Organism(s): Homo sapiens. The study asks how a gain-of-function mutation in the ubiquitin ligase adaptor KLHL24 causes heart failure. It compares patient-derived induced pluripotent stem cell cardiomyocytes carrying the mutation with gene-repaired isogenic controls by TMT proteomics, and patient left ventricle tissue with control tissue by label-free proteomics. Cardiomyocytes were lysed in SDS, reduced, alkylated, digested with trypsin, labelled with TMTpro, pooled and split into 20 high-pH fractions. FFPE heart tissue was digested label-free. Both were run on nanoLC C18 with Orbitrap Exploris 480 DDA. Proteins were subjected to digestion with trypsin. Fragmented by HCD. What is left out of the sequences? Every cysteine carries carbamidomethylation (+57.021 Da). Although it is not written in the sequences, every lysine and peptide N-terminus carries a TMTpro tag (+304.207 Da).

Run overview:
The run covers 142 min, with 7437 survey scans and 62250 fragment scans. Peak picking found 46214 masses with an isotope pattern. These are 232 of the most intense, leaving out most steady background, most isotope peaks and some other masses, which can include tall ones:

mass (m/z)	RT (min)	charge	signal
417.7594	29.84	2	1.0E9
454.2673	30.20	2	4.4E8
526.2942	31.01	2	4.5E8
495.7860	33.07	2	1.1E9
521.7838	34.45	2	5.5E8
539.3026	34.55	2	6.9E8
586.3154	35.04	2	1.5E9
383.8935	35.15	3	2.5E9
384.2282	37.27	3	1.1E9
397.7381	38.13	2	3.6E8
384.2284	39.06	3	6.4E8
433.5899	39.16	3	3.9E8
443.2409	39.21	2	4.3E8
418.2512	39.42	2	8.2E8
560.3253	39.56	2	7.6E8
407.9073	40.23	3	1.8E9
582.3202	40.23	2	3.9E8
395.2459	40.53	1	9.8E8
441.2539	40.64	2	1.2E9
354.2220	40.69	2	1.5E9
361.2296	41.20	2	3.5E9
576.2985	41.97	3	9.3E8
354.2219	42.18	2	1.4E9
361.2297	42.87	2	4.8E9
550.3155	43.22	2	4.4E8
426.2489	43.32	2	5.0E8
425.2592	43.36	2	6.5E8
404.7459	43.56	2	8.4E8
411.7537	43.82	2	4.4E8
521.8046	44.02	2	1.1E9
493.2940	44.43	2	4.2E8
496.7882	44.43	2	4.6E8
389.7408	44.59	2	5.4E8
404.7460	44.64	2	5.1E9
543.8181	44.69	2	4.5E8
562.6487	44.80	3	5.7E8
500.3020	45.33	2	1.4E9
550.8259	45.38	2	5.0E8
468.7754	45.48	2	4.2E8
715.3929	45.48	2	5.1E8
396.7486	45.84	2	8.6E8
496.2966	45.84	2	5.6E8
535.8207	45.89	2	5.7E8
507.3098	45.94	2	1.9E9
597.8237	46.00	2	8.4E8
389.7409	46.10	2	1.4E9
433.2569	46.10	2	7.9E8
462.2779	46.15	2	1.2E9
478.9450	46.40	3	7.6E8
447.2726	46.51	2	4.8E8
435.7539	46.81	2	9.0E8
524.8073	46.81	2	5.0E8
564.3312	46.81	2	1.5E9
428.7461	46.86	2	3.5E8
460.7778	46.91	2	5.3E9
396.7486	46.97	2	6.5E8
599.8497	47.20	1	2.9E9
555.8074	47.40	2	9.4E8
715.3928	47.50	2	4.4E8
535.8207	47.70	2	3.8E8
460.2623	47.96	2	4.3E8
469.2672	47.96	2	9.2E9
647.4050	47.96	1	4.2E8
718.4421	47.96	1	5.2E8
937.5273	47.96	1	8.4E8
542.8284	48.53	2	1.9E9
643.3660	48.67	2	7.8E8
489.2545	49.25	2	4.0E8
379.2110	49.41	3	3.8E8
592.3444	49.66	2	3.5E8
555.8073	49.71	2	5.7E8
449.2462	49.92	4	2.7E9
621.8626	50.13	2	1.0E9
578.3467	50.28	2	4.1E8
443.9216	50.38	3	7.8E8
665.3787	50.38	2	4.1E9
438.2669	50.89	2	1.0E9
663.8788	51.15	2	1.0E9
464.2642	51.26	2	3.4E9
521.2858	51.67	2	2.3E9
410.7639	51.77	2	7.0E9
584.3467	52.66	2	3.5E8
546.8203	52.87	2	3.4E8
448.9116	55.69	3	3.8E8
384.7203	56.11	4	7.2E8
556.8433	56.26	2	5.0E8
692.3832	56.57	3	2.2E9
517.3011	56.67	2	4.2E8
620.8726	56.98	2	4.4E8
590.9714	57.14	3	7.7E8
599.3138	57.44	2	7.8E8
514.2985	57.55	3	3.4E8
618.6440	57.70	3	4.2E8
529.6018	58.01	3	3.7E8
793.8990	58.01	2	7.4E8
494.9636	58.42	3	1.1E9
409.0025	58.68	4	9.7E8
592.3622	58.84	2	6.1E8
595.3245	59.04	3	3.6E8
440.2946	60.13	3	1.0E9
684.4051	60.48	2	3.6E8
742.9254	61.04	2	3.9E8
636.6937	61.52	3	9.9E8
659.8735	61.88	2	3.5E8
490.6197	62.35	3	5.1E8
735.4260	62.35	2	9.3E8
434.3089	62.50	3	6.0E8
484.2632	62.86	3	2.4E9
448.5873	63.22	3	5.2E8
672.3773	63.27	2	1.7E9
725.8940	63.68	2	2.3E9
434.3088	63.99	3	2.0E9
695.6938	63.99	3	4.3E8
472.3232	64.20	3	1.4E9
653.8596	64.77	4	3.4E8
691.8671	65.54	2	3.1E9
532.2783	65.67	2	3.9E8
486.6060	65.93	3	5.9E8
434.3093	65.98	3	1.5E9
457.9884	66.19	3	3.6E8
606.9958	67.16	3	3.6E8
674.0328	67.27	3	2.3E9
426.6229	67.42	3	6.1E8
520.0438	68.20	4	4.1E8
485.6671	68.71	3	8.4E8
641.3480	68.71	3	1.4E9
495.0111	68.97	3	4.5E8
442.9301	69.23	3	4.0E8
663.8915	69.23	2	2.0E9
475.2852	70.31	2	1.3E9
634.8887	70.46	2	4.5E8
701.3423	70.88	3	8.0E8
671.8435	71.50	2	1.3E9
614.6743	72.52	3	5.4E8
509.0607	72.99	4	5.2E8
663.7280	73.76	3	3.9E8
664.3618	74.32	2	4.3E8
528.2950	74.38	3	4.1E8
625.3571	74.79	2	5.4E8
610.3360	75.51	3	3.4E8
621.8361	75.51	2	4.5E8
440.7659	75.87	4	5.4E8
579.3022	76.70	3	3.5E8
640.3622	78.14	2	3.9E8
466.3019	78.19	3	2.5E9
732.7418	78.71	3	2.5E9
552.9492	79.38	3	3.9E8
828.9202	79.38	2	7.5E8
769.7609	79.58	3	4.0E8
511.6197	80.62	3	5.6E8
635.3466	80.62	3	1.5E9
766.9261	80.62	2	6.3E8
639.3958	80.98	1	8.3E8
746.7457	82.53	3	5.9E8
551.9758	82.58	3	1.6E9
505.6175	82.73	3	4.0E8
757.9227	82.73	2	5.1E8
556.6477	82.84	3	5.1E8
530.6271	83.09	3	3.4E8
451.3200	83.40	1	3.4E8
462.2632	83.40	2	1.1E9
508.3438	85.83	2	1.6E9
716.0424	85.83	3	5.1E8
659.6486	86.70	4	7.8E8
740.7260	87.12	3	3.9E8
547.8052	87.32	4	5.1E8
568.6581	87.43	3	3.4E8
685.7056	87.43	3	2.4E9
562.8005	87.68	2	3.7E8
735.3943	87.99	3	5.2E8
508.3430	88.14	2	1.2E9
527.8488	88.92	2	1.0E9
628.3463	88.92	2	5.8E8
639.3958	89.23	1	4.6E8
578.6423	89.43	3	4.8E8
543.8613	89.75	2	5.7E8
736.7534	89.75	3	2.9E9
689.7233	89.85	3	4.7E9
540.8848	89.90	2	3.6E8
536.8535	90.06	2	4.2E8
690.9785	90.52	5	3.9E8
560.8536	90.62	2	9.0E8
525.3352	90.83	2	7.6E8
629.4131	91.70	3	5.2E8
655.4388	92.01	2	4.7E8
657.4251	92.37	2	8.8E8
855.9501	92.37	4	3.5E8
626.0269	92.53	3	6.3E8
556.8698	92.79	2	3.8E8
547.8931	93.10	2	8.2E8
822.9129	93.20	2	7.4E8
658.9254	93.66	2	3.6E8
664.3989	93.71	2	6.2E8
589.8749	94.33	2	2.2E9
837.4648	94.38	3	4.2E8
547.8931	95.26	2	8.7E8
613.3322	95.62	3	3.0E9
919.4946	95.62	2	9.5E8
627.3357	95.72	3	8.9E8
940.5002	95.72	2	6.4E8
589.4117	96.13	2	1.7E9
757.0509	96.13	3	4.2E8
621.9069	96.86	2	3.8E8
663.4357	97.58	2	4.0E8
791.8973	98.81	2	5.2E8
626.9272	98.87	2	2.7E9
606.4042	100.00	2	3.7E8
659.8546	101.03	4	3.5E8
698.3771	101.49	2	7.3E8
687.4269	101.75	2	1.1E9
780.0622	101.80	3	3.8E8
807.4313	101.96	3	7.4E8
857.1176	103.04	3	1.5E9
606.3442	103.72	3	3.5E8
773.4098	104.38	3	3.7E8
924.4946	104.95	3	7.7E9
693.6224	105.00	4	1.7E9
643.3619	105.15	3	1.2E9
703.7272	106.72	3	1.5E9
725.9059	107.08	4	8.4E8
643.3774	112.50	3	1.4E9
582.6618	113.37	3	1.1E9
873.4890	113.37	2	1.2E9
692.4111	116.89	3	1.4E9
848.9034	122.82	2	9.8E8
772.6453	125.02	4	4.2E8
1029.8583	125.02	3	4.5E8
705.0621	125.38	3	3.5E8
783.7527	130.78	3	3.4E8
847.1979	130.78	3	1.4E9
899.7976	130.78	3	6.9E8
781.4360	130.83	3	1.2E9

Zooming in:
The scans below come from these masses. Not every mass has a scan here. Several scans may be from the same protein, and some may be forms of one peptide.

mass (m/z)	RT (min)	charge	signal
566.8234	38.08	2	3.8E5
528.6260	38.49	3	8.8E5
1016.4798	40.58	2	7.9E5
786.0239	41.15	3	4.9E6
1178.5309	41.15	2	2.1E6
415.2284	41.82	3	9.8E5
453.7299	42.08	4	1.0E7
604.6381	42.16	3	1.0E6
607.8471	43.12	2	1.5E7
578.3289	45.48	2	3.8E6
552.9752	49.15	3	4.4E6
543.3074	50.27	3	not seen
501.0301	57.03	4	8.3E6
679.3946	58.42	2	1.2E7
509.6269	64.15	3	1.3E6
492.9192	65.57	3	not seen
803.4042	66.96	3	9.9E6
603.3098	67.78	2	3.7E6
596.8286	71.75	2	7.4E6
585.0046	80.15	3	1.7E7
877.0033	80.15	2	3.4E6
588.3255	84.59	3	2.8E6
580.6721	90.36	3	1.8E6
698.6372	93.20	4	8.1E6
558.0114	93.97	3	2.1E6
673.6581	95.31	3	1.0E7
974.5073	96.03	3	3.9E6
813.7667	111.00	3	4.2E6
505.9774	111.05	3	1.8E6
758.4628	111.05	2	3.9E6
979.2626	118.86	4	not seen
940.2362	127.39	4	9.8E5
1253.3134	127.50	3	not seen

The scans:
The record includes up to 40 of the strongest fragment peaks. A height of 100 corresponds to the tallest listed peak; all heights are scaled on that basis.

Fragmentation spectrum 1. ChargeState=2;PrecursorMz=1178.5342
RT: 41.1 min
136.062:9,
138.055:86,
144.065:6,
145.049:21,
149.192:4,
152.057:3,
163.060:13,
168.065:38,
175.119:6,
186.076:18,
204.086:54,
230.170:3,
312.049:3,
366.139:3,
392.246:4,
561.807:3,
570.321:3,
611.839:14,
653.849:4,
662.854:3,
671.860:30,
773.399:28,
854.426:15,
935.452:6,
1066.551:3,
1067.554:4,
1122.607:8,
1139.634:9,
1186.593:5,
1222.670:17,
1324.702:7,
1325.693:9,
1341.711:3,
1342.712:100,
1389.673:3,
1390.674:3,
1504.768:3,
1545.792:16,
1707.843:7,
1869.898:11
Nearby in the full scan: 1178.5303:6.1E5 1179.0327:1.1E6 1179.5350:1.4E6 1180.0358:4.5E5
Top candidate: SLSN[Glycan:HexNAc2Hex5]STAR (probable)
Explained peaks:
- HexNAc fragment, 138.055
- HexNAc fragment, 144.065
- HexNAc-2H2O, 168.065
- y1, 175.119
- HexNAc-H2O, 186.076
- HexNAc, 204.086
- HexHexNAc, 366.139
- b1, 392.246
- Y0^2, 570.321
- Y1^2, 671.860
- Y2^2, 773.399
- Y3^2, 854.426
- Y4^2, 935.452
- Y0, 1139.634
- Y1, 1342.712
- Y2, 1545.792
- Y3, 1707.843
- Y4, 1869.898

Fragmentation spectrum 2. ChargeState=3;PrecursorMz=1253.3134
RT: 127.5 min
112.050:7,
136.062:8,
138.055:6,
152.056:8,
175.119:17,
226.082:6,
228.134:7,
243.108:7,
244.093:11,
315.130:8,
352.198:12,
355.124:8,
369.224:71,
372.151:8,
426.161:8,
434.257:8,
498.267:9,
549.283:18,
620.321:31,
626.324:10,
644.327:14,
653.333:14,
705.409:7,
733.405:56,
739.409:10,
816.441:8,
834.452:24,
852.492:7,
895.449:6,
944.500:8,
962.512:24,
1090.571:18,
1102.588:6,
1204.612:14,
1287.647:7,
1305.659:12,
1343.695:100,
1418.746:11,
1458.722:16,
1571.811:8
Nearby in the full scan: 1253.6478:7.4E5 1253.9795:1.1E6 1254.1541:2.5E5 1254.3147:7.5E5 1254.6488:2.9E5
Top candidate: EDAITQQNTIQNEAVNLLDPGSSYLLQEPPR (confident)
Explained peaks:
- y1, 175.119
- int NE-H2O, 226.082
- int NL, 228.134
- int QN, 243.108
- int NE, 244.093
- int NEA, 315.130
- y3-NH3, 352.198
- y3, 369.224
- int QNE, 372.151
- b1, 434.257
- y4, 498.267
- b2, 549.283
- b3, 620.321
- y5, 626.324
- a4, 705.409
- b4, 733.405
- y6, 739.409
- b5-H2O, 816.441
- b5, 834.452
- y7, 852.492
- b6-H2O, 944.500
- b6, 962.512
- b7, 1090.571
- y9, 1102.588
- b8, 1204.612
- b9-H2O, 1287.647
- b9, 1305.659
- y12, 1343.695
- b10, 1418.746
- y13, 1458.722
- y14, 1571.811

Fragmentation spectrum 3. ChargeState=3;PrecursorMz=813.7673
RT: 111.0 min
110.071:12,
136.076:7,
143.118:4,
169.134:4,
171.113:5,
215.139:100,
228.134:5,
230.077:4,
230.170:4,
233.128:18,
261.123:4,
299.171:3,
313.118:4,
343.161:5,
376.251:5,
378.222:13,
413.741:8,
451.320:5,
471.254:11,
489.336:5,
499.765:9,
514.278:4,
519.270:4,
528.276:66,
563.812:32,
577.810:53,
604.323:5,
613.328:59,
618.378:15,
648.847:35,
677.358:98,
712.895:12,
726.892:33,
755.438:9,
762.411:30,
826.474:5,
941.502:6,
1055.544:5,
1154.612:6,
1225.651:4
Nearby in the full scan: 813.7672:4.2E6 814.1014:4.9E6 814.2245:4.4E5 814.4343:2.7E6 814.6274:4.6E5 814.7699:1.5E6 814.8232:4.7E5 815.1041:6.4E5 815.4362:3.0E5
Top candidate: AIEHADGGVAAGVAVLDNPYPV (confident)
Explained peaks:
- immonium H, 110.071
- immonium Y, 136.076
- int VA-CO, 143.118
- int VA, 171.113
- y2, 215.139
- int GVA, 228.134
- int DN, 230.077
- int PY-CO, 233.128
- int PY, 261.123
- int GVAA, 299.171
- int LDN, 343.161
- b1, 376.251
- b4^2, 378.222
- b5^2, 413.741
- b6^2, 471.254
- b2, 489.336
- b7^2, 499.765
- b8-H2O^2, 519.270
- b8^2, 528.276
- b9^2, 577.810
- b10-H2O^2, 604.323
- b10^2, 613.328
- b3, 618.378
- b11^2, 648.847
- b12^2, 677.358
- b13^2, 726.892
- b4, 755.438
- b14^2, 762.411
- b5, 826.474
- b6, 941.502
- b8, 1055.544
- b9, 1154.612
- b10, 1225.651

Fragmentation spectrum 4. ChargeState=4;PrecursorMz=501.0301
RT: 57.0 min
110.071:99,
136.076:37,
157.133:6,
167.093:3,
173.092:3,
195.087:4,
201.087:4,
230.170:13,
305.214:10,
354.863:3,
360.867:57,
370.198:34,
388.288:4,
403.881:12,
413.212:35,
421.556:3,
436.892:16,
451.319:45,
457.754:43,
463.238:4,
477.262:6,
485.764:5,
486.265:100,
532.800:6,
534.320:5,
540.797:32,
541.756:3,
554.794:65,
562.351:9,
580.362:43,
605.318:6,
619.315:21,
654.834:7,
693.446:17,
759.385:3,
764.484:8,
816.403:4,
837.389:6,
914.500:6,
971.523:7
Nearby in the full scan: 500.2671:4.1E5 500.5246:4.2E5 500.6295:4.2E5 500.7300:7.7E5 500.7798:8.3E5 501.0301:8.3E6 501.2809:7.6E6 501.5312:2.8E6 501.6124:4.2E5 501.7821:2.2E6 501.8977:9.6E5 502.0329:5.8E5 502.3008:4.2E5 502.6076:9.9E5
Top candidate: RGPPSDGHEALEK (confident)
Explained peaks:
- immonium H, 110.071
- int GH-CO, 167.093
- int EA-CO, 173.092
- int GH, 195.087
- int EA, 201.087
- intact tag, 305.214
- b8^3, 370.198
- b9^3, 413.212
- b10^3, 436.892
- y1, 451.319
- b6^2, 457.754
- b7-H2O^2, 477.262
- b7^2, 486.265
- b8^2, 554.794
- y2-H2O, 562.351
- y2, 580.362
- b9^2, 619.315
- b10^2, 654.834
- y3, 693.446
- y4, 764.484
- b6, 914.500
- b7, 971.523

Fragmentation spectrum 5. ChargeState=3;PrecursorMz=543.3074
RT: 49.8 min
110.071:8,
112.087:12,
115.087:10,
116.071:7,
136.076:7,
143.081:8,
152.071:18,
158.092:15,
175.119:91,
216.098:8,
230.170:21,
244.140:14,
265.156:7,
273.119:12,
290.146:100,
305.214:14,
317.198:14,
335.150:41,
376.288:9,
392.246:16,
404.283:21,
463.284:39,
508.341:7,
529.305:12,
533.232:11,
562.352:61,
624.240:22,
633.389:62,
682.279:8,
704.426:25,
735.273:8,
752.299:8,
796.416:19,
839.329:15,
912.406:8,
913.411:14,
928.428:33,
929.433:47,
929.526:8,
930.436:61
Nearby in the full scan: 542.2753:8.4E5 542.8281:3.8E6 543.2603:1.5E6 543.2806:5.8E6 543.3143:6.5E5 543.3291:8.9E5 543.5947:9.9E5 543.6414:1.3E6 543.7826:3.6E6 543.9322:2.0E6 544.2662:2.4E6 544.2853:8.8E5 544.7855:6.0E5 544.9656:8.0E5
Top candidate: none found

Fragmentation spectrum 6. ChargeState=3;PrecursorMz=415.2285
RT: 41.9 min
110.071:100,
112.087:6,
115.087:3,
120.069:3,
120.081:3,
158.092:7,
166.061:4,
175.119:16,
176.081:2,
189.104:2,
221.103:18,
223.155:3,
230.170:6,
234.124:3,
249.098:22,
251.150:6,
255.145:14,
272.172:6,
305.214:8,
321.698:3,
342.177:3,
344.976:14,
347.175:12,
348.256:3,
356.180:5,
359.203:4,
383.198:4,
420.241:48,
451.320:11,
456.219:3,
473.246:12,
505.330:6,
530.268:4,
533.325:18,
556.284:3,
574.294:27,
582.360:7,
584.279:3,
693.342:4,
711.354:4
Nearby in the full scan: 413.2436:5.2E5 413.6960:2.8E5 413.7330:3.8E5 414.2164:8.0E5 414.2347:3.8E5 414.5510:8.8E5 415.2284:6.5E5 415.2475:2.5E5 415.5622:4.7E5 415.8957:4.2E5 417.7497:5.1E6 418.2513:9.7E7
Top candidate: DLHTNSPR (confident)
Explained peaks:
- immonium H, 110.071
- immonium R-NH3, 112.087
- y1-NH3, 158.092
- y1, 175.119
- int LH-CO, 223.155
- int LH, 251.150
- y2-NH3, 255.145
- y2, 272.172
- intact tag, 305.214
- y3-NH3, 342.177
- y6-H2O^2, 347.175
- y6^2, 356.180
- y3, 359.203
- b1, 420.241
- y4-NH3, 456.219
- y4, 473.246
- a2, 505.330
- b2, 533.325
- y5-H2O, 556.284
- y5, 574.294
- y6-H2O, 693.342
- y6, 711.354

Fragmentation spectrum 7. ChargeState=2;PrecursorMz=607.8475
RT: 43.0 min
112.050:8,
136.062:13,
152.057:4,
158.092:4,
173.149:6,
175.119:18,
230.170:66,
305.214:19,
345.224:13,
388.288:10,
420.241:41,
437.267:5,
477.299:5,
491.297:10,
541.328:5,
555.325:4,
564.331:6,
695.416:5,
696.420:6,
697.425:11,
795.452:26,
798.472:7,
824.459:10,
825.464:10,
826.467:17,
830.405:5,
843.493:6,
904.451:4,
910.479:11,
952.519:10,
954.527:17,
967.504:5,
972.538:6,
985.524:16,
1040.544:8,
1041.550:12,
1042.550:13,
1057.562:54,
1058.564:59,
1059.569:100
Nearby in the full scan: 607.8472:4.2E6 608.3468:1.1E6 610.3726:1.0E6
Top candidate: no peptide assigned

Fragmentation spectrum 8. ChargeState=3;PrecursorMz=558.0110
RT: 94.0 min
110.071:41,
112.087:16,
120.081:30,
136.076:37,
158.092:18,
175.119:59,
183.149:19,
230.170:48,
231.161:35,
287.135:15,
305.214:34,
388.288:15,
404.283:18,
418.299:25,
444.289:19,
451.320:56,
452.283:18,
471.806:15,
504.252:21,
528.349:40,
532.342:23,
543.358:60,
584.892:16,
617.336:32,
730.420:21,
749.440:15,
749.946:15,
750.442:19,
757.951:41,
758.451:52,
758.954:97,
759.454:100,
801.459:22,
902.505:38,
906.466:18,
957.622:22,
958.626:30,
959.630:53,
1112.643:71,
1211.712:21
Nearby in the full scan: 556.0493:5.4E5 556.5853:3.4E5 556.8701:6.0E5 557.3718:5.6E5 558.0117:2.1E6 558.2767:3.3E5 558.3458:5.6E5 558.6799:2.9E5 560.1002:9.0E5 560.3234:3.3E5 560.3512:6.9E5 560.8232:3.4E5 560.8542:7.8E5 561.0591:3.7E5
Top candidate: RVPLTALLNQSR (confident)
Explained peaks:
- immonium R-NH3, 112.087
- y1-NH3, 158.092
- y1, 175.119
- b1^2, 231.161
- intact tag, 305.214
- b6^2, 471.806
- y4, 504.252
- b7^2, 528.349
- b2-NH3, 543.358
- b8^2, 584.892
- y5, 617.336
- y6, 730.420
- y7, 801.459
- y8, 902.505
- y10, 1112.643
- y11, 1211.712

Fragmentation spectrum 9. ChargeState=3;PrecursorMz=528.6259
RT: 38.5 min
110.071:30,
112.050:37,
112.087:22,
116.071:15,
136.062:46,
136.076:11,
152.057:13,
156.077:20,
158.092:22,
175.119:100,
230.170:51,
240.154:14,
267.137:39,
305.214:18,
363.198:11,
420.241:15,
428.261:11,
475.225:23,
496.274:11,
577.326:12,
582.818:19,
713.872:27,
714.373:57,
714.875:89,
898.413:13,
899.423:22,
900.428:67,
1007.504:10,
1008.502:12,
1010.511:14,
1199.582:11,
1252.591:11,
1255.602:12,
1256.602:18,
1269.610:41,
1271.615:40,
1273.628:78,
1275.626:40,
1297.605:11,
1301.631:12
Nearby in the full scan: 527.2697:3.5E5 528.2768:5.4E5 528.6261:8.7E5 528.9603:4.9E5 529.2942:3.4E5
Top candidate: DKQENGER (probable)
Explained peaks:
- immonium R-NH3, 112.087
- y1-NH3, 158.092
- y1, 175.119
- intact tag, 305.214
- b1, 420.241
- y4, 475.225
- y7^2, 582.818

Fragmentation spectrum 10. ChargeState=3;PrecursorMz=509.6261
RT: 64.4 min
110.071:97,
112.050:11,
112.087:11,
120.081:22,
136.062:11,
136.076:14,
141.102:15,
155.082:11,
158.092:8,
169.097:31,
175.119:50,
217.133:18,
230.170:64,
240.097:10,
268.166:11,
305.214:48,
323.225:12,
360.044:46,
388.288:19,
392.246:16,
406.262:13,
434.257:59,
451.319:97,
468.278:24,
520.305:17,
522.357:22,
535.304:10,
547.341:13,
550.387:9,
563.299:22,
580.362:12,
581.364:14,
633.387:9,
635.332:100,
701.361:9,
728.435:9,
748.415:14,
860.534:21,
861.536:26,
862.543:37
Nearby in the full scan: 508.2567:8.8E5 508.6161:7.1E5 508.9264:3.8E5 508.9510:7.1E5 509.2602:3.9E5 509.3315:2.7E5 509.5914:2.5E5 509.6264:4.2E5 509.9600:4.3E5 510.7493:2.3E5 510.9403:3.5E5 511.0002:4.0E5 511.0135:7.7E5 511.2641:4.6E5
Top candidate: SQDLEQAK (confident)
Explained peaks:
- intact tag, 305.214
- b1, 392.246
- y1, 451.319
- b2, 520.305
- y2, 522.357
- y3-NH3, 633.387
- b3, 635.332
- b4, 748.415

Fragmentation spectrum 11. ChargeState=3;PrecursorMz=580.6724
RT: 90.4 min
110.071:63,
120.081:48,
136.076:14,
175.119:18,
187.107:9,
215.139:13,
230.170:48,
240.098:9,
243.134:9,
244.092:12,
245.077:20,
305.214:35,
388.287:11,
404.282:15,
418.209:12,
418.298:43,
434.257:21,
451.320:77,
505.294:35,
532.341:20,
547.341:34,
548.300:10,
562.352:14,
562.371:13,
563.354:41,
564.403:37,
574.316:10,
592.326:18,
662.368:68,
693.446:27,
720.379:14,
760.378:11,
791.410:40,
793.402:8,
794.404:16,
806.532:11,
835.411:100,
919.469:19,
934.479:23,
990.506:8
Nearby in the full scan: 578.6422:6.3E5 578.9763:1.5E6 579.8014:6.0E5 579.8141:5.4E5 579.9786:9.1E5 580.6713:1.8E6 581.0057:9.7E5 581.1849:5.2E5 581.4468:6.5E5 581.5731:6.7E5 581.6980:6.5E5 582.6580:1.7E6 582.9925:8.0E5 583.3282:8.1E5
Top candidate: EASQDVIELK (confident)
Explained peaks:
- intact tag, 305.214
- b1, 434.257
- y1, 451.320
- b2, 505.294
- y2, 564.403
- b3-H2O, 574.316
- b3, 592.326
- y3, 693.446
- b4, 720.379
- y4, 806.532
- b5, 835.411
- b6, 934.479

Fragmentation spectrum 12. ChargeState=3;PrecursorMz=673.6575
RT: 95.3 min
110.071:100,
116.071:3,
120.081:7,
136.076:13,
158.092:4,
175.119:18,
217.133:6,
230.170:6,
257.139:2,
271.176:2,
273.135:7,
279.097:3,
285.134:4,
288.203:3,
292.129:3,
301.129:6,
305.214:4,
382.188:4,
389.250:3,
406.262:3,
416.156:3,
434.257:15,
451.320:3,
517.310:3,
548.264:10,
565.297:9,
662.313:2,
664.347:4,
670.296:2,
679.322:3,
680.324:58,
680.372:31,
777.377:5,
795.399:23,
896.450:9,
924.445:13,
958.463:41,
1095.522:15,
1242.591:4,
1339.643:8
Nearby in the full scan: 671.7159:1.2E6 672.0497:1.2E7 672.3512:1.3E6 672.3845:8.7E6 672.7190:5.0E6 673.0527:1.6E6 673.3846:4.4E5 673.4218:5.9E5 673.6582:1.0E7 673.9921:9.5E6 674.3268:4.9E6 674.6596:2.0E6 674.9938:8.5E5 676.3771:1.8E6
Top candidate: EMDPFHYDYQTLR (confident)
Explained peaks:
- immonium H, 110.071
- immonium F, 120.081
- immonium Y, 136.076
- y1-NH3, 158.092
- y1, 175.119
- int FH-CO, 257.139
- y2-NH3, 271.176
- int HY-CO, 273.135
- int YD, 279.097
- int FH, 285.134
- y2, 288.203
- int YQ, 292.129
- int HY, 301.129
- intact tag, 305.214
- int PFH, 382.188
- y3, 389.250
- a1, 406.262
- int HYD, 416.156
- b1, 434.257
- y4, 517.310
- y8^2, 548.264
- b2, 565.297
- b3-H2O, 662.313
- b8^2, 670.296
- b3, 680.324
- y5, 680.372
- b4, 777.377
- y6, 795.399
- a5, 896.450
- b5, 924.445
- y7, 958.463
- y8, 1095.522
- y9, 1242.591
- y10, 1339.643

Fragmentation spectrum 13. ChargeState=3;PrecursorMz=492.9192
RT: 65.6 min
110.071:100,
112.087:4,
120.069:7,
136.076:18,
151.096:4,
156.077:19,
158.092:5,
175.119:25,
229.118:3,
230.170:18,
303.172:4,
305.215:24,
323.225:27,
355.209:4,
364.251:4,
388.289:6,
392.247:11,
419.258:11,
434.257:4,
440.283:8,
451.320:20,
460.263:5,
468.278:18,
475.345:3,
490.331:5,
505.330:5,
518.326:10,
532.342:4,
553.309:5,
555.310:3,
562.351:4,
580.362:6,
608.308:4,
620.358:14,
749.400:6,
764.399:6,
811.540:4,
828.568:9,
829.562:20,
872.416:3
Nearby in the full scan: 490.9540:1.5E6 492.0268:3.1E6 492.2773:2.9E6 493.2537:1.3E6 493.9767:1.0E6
Top candidate: YHEEYLYR (probable)
Explained peaks:
- immonium H, 110.071
- immonium R-NH3, 112.087
- immonium Y, 136.076
- y1-NH3, 158.092
- y1, 175.119
- b2^2, 303.172
- intact tag, 305.215
- a1, 440.283
- b1, 468.278
- y6, 872.416

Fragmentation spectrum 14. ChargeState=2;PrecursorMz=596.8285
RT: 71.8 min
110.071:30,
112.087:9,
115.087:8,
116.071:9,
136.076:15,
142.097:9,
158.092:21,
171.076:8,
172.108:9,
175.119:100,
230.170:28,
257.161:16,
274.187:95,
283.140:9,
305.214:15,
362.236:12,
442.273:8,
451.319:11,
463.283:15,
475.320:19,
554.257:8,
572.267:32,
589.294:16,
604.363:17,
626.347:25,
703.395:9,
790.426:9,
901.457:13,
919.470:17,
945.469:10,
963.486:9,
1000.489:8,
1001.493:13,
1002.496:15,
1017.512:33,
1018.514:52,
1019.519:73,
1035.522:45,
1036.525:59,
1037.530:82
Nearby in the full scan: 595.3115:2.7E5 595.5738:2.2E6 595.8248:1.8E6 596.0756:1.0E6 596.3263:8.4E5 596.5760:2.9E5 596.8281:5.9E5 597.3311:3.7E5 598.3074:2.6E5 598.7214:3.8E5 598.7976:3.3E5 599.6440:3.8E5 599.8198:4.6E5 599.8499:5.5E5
Top candidate: GLEGEDIR (possible); else GLGEEDIR (unlikely)
Two adjacent residues could be the other way round.
Explained peaks, taking the likeliest candidate:
- immonium R-NH3, 112.087
- y1-NH3, 158.092
- y1, 175.119
- intact tag, 305.214
- b1, 362.236
- b2, 475.320
- y5-NH3, 572.267
- y5, 589.294
- b3, 604.363
- b5, 790.426

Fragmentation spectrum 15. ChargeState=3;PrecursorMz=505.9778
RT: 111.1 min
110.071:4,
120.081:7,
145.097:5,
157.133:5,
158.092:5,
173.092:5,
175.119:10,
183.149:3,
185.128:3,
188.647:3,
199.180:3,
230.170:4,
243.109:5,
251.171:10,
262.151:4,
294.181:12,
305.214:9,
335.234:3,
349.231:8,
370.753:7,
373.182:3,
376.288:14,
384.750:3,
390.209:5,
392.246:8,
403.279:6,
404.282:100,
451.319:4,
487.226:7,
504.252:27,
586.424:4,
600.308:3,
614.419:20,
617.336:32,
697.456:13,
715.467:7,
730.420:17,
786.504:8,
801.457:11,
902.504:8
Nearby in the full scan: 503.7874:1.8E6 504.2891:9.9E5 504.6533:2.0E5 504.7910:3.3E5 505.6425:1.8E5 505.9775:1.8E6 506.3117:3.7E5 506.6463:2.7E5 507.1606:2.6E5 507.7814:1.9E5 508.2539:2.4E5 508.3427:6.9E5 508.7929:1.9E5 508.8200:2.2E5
Relative to scan 8, this peptide measures about 156.10 Da lighter. The peaks in common include that scan's y1, y4, y5, y6, y7 and y8.
Top candidate: VPLTALLNQSR (confident)
Explained peaks:
- int TA-CO, 145.097
- int AL-CO, 157.133
- y1-NH3, 158.092
- int TA, 173.092
- y1, 175.119
- int AL, 185.128
- int NQ, 243.109
- y2, 262.151
- intact tag, 305.214
- y3-NH3, 373.182
- a1, 376.288
- y3, 390.209
- b1, 404.282
- y4-NH3, 487.226
- y4, 504.252
- a3, 586.424
- y5-NH3, 600.308
- b3, 614.419
- y5, 617.336
- b4-H2O, 697.456
- b4, 715.467
- y6, 730.420
- b5, 786.504
- y7, 801.457
- y8, 902.504

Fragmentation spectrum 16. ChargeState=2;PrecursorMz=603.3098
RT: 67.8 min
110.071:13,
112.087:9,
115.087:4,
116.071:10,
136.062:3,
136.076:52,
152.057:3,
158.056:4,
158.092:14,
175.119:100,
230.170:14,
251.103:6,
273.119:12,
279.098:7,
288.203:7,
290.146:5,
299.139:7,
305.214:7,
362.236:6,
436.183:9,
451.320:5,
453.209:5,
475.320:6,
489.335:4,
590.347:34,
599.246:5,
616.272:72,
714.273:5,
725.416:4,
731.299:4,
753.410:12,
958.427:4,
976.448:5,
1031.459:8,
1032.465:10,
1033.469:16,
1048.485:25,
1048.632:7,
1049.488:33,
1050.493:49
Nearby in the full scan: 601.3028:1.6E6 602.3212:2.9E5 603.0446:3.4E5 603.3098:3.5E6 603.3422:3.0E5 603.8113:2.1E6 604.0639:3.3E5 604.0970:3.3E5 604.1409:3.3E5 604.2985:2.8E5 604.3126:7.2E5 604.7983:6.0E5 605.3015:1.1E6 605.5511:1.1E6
Top candidate: GIDYYDR (confident)
Explained peaks:
- immonium R-NH3, 112.087
- immonium Y, 136.076
- y1-NH3, 158.092
- y1, 175.119
- int DY-CO, 251.103
- y2-NH3, 273.119
- int DY, 279.098
- y2, 290.146
- intact tag, 305.214
- b1, 362.236
- y3-NH3, 436.183
- y3, 453.209
- b2, 475.320
- b3, 590.347
- y4-NH3, 599.246
- y4, 616.272
- y5-NH3, 714.273
- a4, 725.416
- y5, 731.299
- b4, 753.410

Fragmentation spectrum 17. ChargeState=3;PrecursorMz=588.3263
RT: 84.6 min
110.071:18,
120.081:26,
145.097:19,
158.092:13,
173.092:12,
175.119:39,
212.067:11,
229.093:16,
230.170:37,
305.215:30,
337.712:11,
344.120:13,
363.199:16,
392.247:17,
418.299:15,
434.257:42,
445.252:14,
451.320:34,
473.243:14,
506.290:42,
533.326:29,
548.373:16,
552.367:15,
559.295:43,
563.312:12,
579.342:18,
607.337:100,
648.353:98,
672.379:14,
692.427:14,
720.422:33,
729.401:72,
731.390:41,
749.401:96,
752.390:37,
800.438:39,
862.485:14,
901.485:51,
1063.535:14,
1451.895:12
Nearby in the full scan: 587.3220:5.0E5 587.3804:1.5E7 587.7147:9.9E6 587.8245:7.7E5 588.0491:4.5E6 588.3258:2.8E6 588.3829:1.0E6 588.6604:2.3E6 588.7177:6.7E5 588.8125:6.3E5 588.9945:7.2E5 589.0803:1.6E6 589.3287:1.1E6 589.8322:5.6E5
Top candidate: EVDTITAGINAQAR (confident)
Explained peaks:
- int TA-CO, 145.097
- y1-NH3, 158.092
- int TA, 173.092
- y1, 175.119
- intact tag, 305.215
- b1, 434.257
- y4, 445.252
- b2, 533.326
- y5, 559.295
- b3, 648.353
- y6, 672.379
- y7, 729.401
- b4-H2O, 731.390
- b4, 749.401
- y8, 800.438
- b5, 862.485
- y9, 901.485

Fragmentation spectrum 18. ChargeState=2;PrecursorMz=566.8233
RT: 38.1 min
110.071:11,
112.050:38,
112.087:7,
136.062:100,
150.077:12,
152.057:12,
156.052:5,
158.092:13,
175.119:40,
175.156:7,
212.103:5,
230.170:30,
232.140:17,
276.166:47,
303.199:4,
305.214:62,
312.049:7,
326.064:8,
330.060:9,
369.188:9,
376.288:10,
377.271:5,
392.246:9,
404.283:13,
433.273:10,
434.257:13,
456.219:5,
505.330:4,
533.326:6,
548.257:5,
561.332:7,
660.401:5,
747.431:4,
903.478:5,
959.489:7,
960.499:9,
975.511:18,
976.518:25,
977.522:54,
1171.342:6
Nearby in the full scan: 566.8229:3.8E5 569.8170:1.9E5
Top candidate: QQVSPNR (probable)
Explained peaks:
- immonium R-NH3, 112.087
- y1-NH3, 158.092
- y1, 175.119
- intact tag, 305.214
- y3-NH3, 369.188
- b1, 433.273
- y4-NH3, 456.219
- b2, 561.332
- b3, 660.401
- b4, 747.431

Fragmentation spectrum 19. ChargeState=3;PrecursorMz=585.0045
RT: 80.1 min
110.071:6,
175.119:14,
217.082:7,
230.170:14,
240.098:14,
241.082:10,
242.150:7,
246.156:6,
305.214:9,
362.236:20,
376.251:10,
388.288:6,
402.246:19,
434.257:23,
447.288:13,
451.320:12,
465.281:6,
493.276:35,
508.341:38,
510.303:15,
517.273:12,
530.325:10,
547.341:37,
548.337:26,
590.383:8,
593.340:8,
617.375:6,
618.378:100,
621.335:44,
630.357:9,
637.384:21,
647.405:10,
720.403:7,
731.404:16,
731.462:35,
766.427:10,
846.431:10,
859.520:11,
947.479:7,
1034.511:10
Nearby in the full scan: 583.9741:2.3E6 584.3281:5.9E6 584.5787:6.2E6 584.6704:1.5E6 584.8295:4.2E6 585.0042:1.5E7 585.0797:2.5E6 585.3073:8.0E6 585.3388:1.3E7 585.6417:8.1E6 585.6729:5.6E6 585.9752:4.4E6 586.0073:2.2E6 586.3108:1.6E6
Top candidate: ELALQQEEGK (confident)
Explained peaks:
- int LQ, 242.150
- intact tag, 305.214
- b1, 434.257
- y1, 451.320
- y2, 508.341
- b2, 547.341
- a3, 590.383
- b3, 618.378
- y3, 637.384
- b4, 731.462
- y4, 766.427
- b5, 859.520
Further peaks fit a co-eluting peptide: GMQVSTDTLDVQR (3+, m/z 585.31): y1 175.119, y3 402.246, b2 493.276, y4 517.273, b3 621.335, y5 630.357, b4 720.403, y6 731.404, y7 846.431, y8 947.479, y9 1034.511

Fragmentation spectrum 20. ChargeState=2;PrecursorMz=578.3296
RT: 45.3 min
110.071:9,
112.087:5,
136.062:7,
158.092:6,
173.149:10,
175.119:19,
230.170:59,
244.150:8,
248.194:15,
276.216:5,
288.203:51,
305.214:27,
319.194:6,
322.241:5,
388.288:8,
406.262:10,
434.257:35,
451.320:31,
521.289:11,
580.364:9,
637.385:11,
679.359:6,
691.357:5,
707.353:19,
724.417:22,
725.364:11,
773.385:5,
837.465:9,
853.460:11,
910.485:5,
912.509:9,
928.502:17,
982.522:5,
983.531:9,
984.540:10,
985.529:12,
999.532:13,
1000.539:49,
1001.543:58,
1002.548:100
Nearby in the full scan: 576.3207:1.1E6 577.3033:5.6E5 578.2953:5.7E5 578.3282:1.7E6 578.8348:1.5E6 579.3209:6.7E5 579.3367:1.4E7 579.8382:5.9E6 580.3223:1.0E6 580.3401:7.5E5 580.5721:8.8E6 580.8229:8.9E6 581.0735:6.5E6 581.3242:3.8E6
Top candidate: no peptide assigned

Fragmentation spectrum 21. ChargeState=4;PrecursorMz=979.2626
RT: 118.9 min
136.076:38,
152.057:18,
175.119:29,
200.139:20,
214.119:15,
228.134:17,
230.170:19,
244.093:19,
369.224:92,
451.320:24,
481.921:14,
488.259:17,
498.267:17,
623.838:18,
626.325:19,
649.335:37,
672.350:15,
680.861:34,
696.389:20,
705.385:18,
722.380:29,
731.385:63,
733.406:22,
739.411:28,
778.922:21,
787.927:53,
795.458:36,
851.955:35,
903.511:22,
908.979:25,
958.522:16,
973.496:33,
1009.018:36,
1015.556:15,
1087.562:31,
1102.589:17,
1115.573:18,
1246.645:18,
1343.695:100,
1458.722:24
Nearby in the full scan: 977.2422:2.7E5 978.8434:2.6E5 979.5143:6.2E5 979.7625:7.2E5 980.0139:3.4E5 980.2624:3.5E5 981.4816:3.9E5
Relative to scan 2, the neutral mass is about 156.10 Da heavier. Shared peaks include scan 2's y1, y3, y4, y5, y6, y9, y12 and y13. Shifted by that mass: that scan's b2 to 705.385 (b3 here).
Top candidate: REDAITQQNTIQNEAVNLLDPGSSYLLQEPPR (confident)
Explained peaks:
- immonium Y, 136.076
- y1, 175.119
- int NL-CO, 200.139
- int VN, 214.119
- int NL, 228.134
- int NE, 244.093
- y3, 369.224
- y4, 498.267
- b8^2, 623.838
- y5, 626.325
- y12^2, 672.350
- b9^2, 680.861
- b3, 705.385
- y6-NH3, 722.380
- b10^2, 731.385
- y6, 739.411
- b11-H2O^2, 778.922
- b11^2, 787.927
- b12^2, 851.955
- b13^2, 908.979
- b14^2, 973.496
- b15^2, 1009.018
- y8, 1015.556
- y9, 1102.589
- b17^2, 1115.573
- y11, 1246.645
- y12, 1343.695
- y13, 1458.722

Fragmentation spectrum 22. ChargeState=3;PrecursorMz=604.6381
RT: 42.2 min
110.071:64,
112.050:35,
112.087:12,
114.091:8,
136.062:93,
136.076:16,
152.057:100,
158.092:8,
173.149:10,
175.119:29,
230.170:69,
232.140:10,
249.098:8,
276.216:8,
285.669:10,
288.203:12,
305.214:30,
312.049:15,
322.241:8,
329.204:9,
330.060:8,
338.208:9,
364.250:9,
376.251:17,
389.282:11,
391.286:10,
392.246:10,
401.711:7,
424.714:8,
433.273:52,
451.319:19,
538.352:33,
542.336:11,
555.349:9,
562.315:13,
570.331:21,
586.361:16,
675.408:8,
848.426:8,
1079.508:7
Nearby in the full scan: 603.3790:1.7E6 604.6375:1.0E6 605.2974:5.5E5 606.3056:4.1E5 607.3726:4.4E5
Top candidate: QHYN[Deamidated]CEHSK (confident)
Explained peaks:
- immonium H, 110.071
- immonium Y, 136.076
- b2^2, 285.669
- intact tag, 305.214
- y3-H2O^2, 329.204
- y3^2, 338.208
- b4^2, 424.714
- b1, 433.273
- y1, 451.319
- y2, 538.352
- a2, 542.336
- b2, 570.331
- y3, 675.408
- b4, 848.426
- y6, 1079.508

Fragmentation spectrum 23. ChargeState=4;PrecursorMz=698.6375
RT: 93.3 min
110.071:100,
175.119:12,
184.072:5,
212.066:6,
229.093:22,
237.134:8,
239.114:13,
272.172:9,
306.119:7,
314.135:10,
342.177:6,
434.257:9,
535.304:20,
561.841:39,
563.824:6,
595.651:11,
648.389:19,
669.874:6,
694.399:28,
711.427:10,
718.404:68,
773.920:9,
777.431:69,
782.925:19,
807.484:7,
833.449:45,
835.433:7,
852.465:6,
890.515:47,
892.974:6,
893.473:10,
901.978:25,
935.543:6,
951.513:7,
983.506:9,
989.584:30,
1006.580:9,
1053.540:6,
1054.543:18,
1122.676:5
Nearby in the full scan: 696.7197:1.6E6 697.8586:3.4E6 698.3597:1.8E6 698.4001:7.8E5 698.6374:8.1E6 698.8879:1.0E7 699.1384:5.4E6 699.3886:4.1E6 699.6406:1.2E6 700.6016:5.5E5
Top candidate: ETIELVHTEPTDVAQLPSRVPR (confident)
Explained peaks:
- immonium H, 110.071
- y1, 175.119
- int VH, 237.134
- int HT, 239.114
- y2, 272.172
- int PTD, 314.135
- b1, 434.257
- b2, 535.304
- y10^2, 561.841
- b7^2, 563.824
- b3, 648.389
- y12^2, 669.874
- y6-NH3, 694.399
- y6, 711.427
- y13^2, 718.404
- y14-H2O^2, 773.920
- b4, 777.431
- y14^2, 782.925
- y7-NH3, 807.484
- y15^2, 833.449
- b12^2, 835.433
- b5, 890.515
- y16-H2O^2, 892.974
- y16-NH3^2, 893.473
- y16^2, 901.978
- y8-NH3, 935.543
- y17^2, 951.513
- b6, 989.584
- y9-NH3, 1006.580
- y10, 1122.676

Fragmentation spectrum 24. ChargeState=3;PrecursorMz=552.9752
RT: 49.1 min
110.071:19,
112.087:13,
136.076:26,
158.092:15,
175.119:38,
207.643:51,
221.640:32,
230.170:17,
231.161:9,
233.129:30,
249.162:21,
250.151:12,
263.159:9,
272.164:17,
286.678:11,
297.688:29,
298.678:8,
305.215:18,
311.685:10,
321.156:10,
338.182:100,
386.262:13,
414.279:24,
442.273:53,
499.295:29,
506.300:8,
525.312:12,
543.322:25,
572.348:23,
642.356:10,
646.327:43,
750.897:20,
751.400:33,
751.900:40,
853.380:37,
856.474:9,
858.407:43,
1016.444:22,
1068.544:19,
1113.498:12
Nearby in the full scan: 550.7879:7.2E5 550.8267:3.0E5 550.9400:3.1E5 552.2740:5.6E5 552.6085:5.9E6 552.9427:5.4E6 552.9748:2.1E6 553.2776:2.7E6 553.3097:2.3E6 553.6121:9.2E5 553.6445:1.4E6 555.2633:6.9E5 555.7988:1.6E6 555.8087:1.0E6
Top candidate: RQPLPDSGQAAGR (confident)
Explained peaks:
- immonium R-NH3, 112.087
- y1-NH3, 158.092
- y1, 175.119
- b1^2, 231.161
- b2-NH3^2, 286.678
- intact tag, 305.215
- b6^2, 506.300
- b2-NH3, 572.348
- b9^2, 642.356
- y7, 646.327
- y9, 858.407
- y11, 1068.544

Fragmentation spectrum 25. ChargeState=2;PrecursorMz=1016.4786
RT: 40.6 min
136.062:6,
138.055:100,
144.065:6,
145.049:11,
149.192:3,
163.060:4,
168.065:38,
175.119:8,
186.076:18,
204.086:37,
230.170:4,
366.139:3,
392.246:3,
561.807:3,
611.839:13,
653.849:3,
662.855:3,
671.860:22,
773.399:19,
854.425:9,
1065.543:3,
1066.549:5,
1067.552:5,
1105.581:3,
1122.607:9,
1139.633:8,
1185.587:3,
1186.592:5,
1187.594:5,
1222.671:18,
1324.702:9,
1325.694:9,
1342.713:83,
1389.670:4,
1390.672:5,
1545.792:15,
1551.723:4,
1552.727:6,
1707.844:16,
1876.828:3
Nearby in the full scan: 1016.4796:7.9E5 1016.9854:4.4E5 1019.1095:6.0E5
Top candidate: SLSN[Glycan:HexNAc2Hex3]STAR (probable)
Explained peaks:
- HexNAc fragment, 138.055
- HexNAc fragment, 144.065
- HexNAc-2H2O, 168.065
- y1, 175.119
- HexNAc-H2O, 186.076
- HexNAc, 204.086
- HexHexNAc, 366.139
- b1, 392.246
- Y1^2, 671.860
- Y2^2, 773.399
- Y3^2, 854.425
- Y0, 1139.633
- Y1, 1342.713
- Y2, 1545.792
- Y3, 1707.844

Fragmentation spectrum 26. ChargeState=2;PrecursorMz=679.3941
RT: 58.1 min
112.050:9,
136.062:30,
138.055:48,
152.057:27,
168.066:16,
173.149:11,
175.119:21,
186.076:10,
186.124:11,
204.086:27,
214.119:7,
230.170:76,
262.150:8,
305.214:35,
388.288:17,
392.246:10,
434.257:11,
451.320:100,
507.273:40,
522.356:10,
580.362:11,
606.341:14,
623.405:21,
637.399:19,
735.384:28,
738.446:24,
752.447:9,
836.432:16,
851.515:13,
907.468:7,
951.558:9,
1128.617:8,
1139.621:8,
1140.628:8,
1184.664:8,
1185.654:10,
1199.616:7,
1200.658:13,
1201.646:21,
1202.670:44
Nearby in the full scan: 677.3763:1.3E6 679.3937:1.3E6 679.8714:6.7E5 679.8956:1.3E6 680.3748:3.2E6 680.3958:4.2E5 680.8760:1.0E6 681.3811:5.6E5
Top candidate: SDVETAK (confident)
Explained peaks:
- intact tag, 305.214
- b1, 392.246
- y1, 451.320
- b2, 507.273
- y2, 522.356
- b3, 606.341
- y3, 623.405
- b4, 735.384
- y4, 752.447
- b5, 836.432
- y5, 851.515
- b6, 907.468

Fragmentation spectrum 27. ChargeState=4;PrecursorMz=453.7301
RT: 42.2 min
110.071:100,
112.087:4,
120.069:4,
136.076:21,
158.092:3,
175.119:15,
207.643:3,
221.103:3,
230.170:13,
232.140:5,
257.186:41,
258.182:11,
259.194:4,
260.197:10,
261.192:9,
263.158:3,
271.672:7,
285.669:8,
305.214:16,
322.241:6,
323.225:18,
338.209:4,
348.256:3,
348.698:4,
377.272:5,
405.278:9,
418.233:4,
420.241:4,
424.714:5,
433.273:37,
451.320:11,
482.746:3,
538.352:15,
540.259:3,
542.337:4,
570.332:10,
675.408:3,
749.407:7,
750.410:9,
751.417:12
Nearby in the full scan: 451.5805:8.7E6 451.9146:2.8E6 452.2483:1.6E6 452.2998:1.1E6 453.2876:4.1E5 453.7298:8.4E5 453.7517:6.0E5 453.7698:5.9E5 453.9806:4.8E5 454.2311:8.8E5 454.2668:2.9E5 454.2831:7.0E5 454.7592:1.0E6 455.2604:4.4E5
The same neutral mass as scan 22, at another charge and at about the same time. Shared peaks include scan 22's b1, b2, b2^2, b4^2, y1, y2, y3 and y3^2.
Top candidate: QHYN[Deamidated]CEHSK (confident)
Explained peaks:
- immonium H, 110.071
- immonium Y, 136.076
- b2^2, 285.669
- intact tag, 305.214
- y3^2, 338.209
- a1, 405.278
- b4^2, 424.714
- b1, 433.273
- y1, 451.320
- y5^2, 482.746
- y2, 538.352
- y6^2, 540.259
- a2, 542.337
- b2, 570.332
- y3, 675.408

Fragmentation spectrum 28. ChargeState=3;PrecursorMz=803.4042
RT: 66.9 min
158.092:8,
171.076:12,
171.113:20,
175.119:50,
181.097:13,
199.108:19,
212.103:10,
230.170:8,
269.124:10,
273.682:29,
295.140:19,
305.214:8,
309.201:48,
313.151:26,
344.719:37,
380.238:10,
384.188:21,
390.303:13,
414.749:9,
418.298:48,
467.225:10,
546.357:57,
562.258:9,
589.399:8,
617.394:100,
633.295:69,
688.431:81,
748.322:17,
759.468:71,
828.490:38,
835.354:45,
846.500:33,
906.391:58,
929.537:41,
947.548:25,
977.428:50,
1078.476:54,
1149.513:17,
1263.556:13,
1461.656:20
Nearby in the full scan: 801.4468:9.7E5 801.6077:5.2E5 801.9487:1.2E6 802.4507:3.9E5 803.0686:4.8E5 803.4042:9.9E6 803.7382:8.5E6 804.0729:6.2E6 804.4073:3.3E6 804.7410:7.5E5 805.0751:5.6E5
Top candidate: IQAAASTPTNATAASDANTGDR (confident)
Explained peaks:
- y1-NH3, 158.092
- int TP-CO, 171.113
- y1, 175.119
- int TP-H2O, 181.097
- int TP, 199.108
- int PTN-H2O, 295.140
- intact tag, 305.214
- int PTN, 313.151
- int PTNA, 384.188
- a1, 390.303
- b1, 418.298
- b2, 546.357
- y5, 562.258
- a3, 589.399
- b3, 617.394
- y6, 633.295
- b4, 688.431
- y7, 748.322
- b5, 759.468
- b6-H2O, 828.490
- y8, 835.354
- b6, 846.500
- y9, 906.391
- b7-H2O, 929.537
- b7, 947.548
- y10, 977.428
- y11, 1078.476
- y12, 1149.513
- y13, 1263.556
- y15, 1461.656

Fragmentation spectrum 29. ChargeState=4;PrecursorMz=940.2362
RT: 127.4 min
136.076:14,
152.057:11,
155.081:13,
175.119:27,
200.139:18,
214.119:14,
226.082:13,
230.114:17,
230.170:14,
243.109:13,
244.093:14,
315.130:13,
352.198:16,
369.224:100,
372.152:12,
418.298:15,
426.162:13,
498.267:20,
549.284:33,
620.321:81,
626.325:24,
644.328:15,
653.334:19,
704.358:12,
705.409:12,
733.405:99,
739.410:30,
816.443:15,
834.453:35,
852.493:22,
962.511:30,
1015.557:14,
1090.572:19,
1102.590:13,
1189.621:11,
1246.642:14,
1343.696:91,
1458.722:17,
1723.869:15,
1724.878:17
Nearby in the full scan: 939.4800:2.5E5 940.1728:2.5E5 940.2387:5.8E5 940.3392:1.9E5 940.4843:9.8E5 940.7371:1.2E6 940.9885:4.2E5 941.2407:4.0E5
The same neutral mass as scan 2, in a different charge state and at about the same time. Shared peaks include that scan's y3, y4, y5, y6, y7, y9, y12 and y13.
Top candidate: EDAITQQNTIQNEAVNLLDPGSSYLLQEPPR (confident)
Explained peaks:
- immonium Y, 136.076
- int PG, 155.081
- y1, 175.119
- int VN, 214.119
- int NE-H2O, 226.082
- int TQ, 230.114
- int QN, 243.109
- int NE, 244.093
- int NEA, 315.130
- y3-NH3, 352.198
- y3, 369.224
- int QNE, 372.152
- y4, 498.267
- b2, 549.284
- b3, 620.321
- y5, 626.325
- a4, 705.409
- b4, 733.405
- y6, 739.410
- b5-H2O, 816.443
- b5, 834.453
- y7, 852.493
- b6, 962.511
- y8, 1015.557
- b7, 1090.572
- y9, 1102.590
- y10, 1189.621
- y11, 1246.642
- y12, 1343.696
- y13, 1458.722

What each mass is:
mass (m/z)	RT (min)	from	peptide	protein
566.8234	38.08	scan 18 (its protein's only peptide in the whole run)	QQVSPNR	DYNC2I1 (rests on one peptide)
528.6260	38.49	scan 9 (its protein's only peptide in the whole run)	DKQENGER	RSBN1 (rests on one peptide)
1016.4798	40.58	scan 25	SLSN[Glycan:HexNAc2Hex3]STAR	SERPINH1
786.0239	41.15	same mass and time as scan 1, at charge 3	SLSN[Glycan:HexNAc2Hex5]STAR	SERPINH1
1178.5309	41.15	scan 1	SLSN[Glycan:HexNAc2Hex5]STAR	SERPINH1
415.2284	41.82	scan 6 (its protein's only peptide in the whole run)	DLHTNSPR	PISD (rests on one peptide)
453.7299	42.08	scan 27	QHYN[Deamidated]CEHSK	SERPINH1
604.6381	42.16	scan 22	QHYN[Deamidated]CEHSK	SERPINH1
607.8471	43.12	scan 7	no label	-
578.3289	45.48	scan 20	no label	-
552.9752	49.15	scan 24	RQPLPDSGQAAGR	RADIL
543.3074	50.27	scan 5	no label	-
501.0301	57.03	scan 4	RGPPSDGHEALEK	TRIOBP
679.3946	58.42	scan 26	SDVETAK	RADIL
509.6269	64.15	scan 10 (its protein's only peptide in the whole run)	SQDLEQAK	CC2D1B (rests on one peptide)
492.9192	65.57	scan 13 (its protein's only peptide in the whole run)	YHEEYLYR	ALG13 (rests on one peptide)
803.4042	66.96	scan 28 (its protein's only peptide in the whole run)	IQAAASTPTNATAASDANTGDR	GSK3B (rests on one peptide)
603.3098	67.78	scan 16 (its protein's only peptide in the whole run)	GIDYYDR	SLC12A4 (rests on one peptide)
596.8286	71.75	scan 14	GLEGEDIR (only a guess)	-
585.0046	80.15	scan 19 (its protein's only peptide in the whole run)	ELALQQEEGK	BCS1L (rests on one peptide)
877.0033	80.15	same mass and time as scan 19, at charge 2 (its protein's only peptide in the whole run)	ELALQQEEGK	BCS1L (rests on one peptide)
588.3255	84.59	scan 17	EVDTITAGINAQAR	RADIL
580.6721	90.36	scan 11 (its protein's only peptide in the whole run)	EASQDVIELK	KLHL26 (rests on one peptide)
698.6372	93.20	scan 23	ETIELVHTEPTDVAQLPSRVPR	TWF2
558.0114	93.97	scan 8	RVPLTALLNQSR	TRIOBP
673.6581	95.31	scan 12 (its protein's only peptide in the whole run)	EMDPFHYDYQTLR	FXYD6 (rests on one peptide)
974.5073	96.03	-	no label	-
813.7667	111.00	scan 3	AIEHADGGVAAGVAVLDNPYPV	GSS
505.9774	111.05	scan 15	VPLTALLNQSR	TRIOBP
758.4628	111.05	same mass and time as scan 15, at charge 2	VPLTALLNQSR	TRIOBP
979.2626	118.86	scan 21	REDAITQQNTIQNEAVNLLDPGSSYLLQEPPR	PAWR
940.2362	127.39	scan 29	EDAITQQNTIQNEAVNLLDPGSSYLLQEPPR	PAWR
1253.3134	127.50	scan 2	EDAITQQNTIQNEAVNLLDPGSSYLLQEPPR	PAWR

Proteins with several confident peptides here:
- Scans 1, 22, 25 and 27: 2 peptides of Serpin H1 (SERPINH1, P50454). These scans cover residues 117-124 and 152-160 of its 418 residues.
- Scans 2, 21 and 29: 2 peptides of PRKC apoptosis WT1 regulator protein (PAWR, Q96IZ0). These scans cover residues 189-220 of its 340 residues.
- Scans 4, 8 and 15: 3 peptides of TRIO and F-actin-binding protein (TRIOBP, Q9H2D6). These scans cover residues 2043-2054 and 2058-2070 of its 2365 residues.
- Scans 17, 24 and 26: 3 peptides of Ras-associating and dilute domain-containing protein (RADIL, Q96JH8). These scans cover residues 172-185, 302-314 and 1060-1066 of its 1075 residues.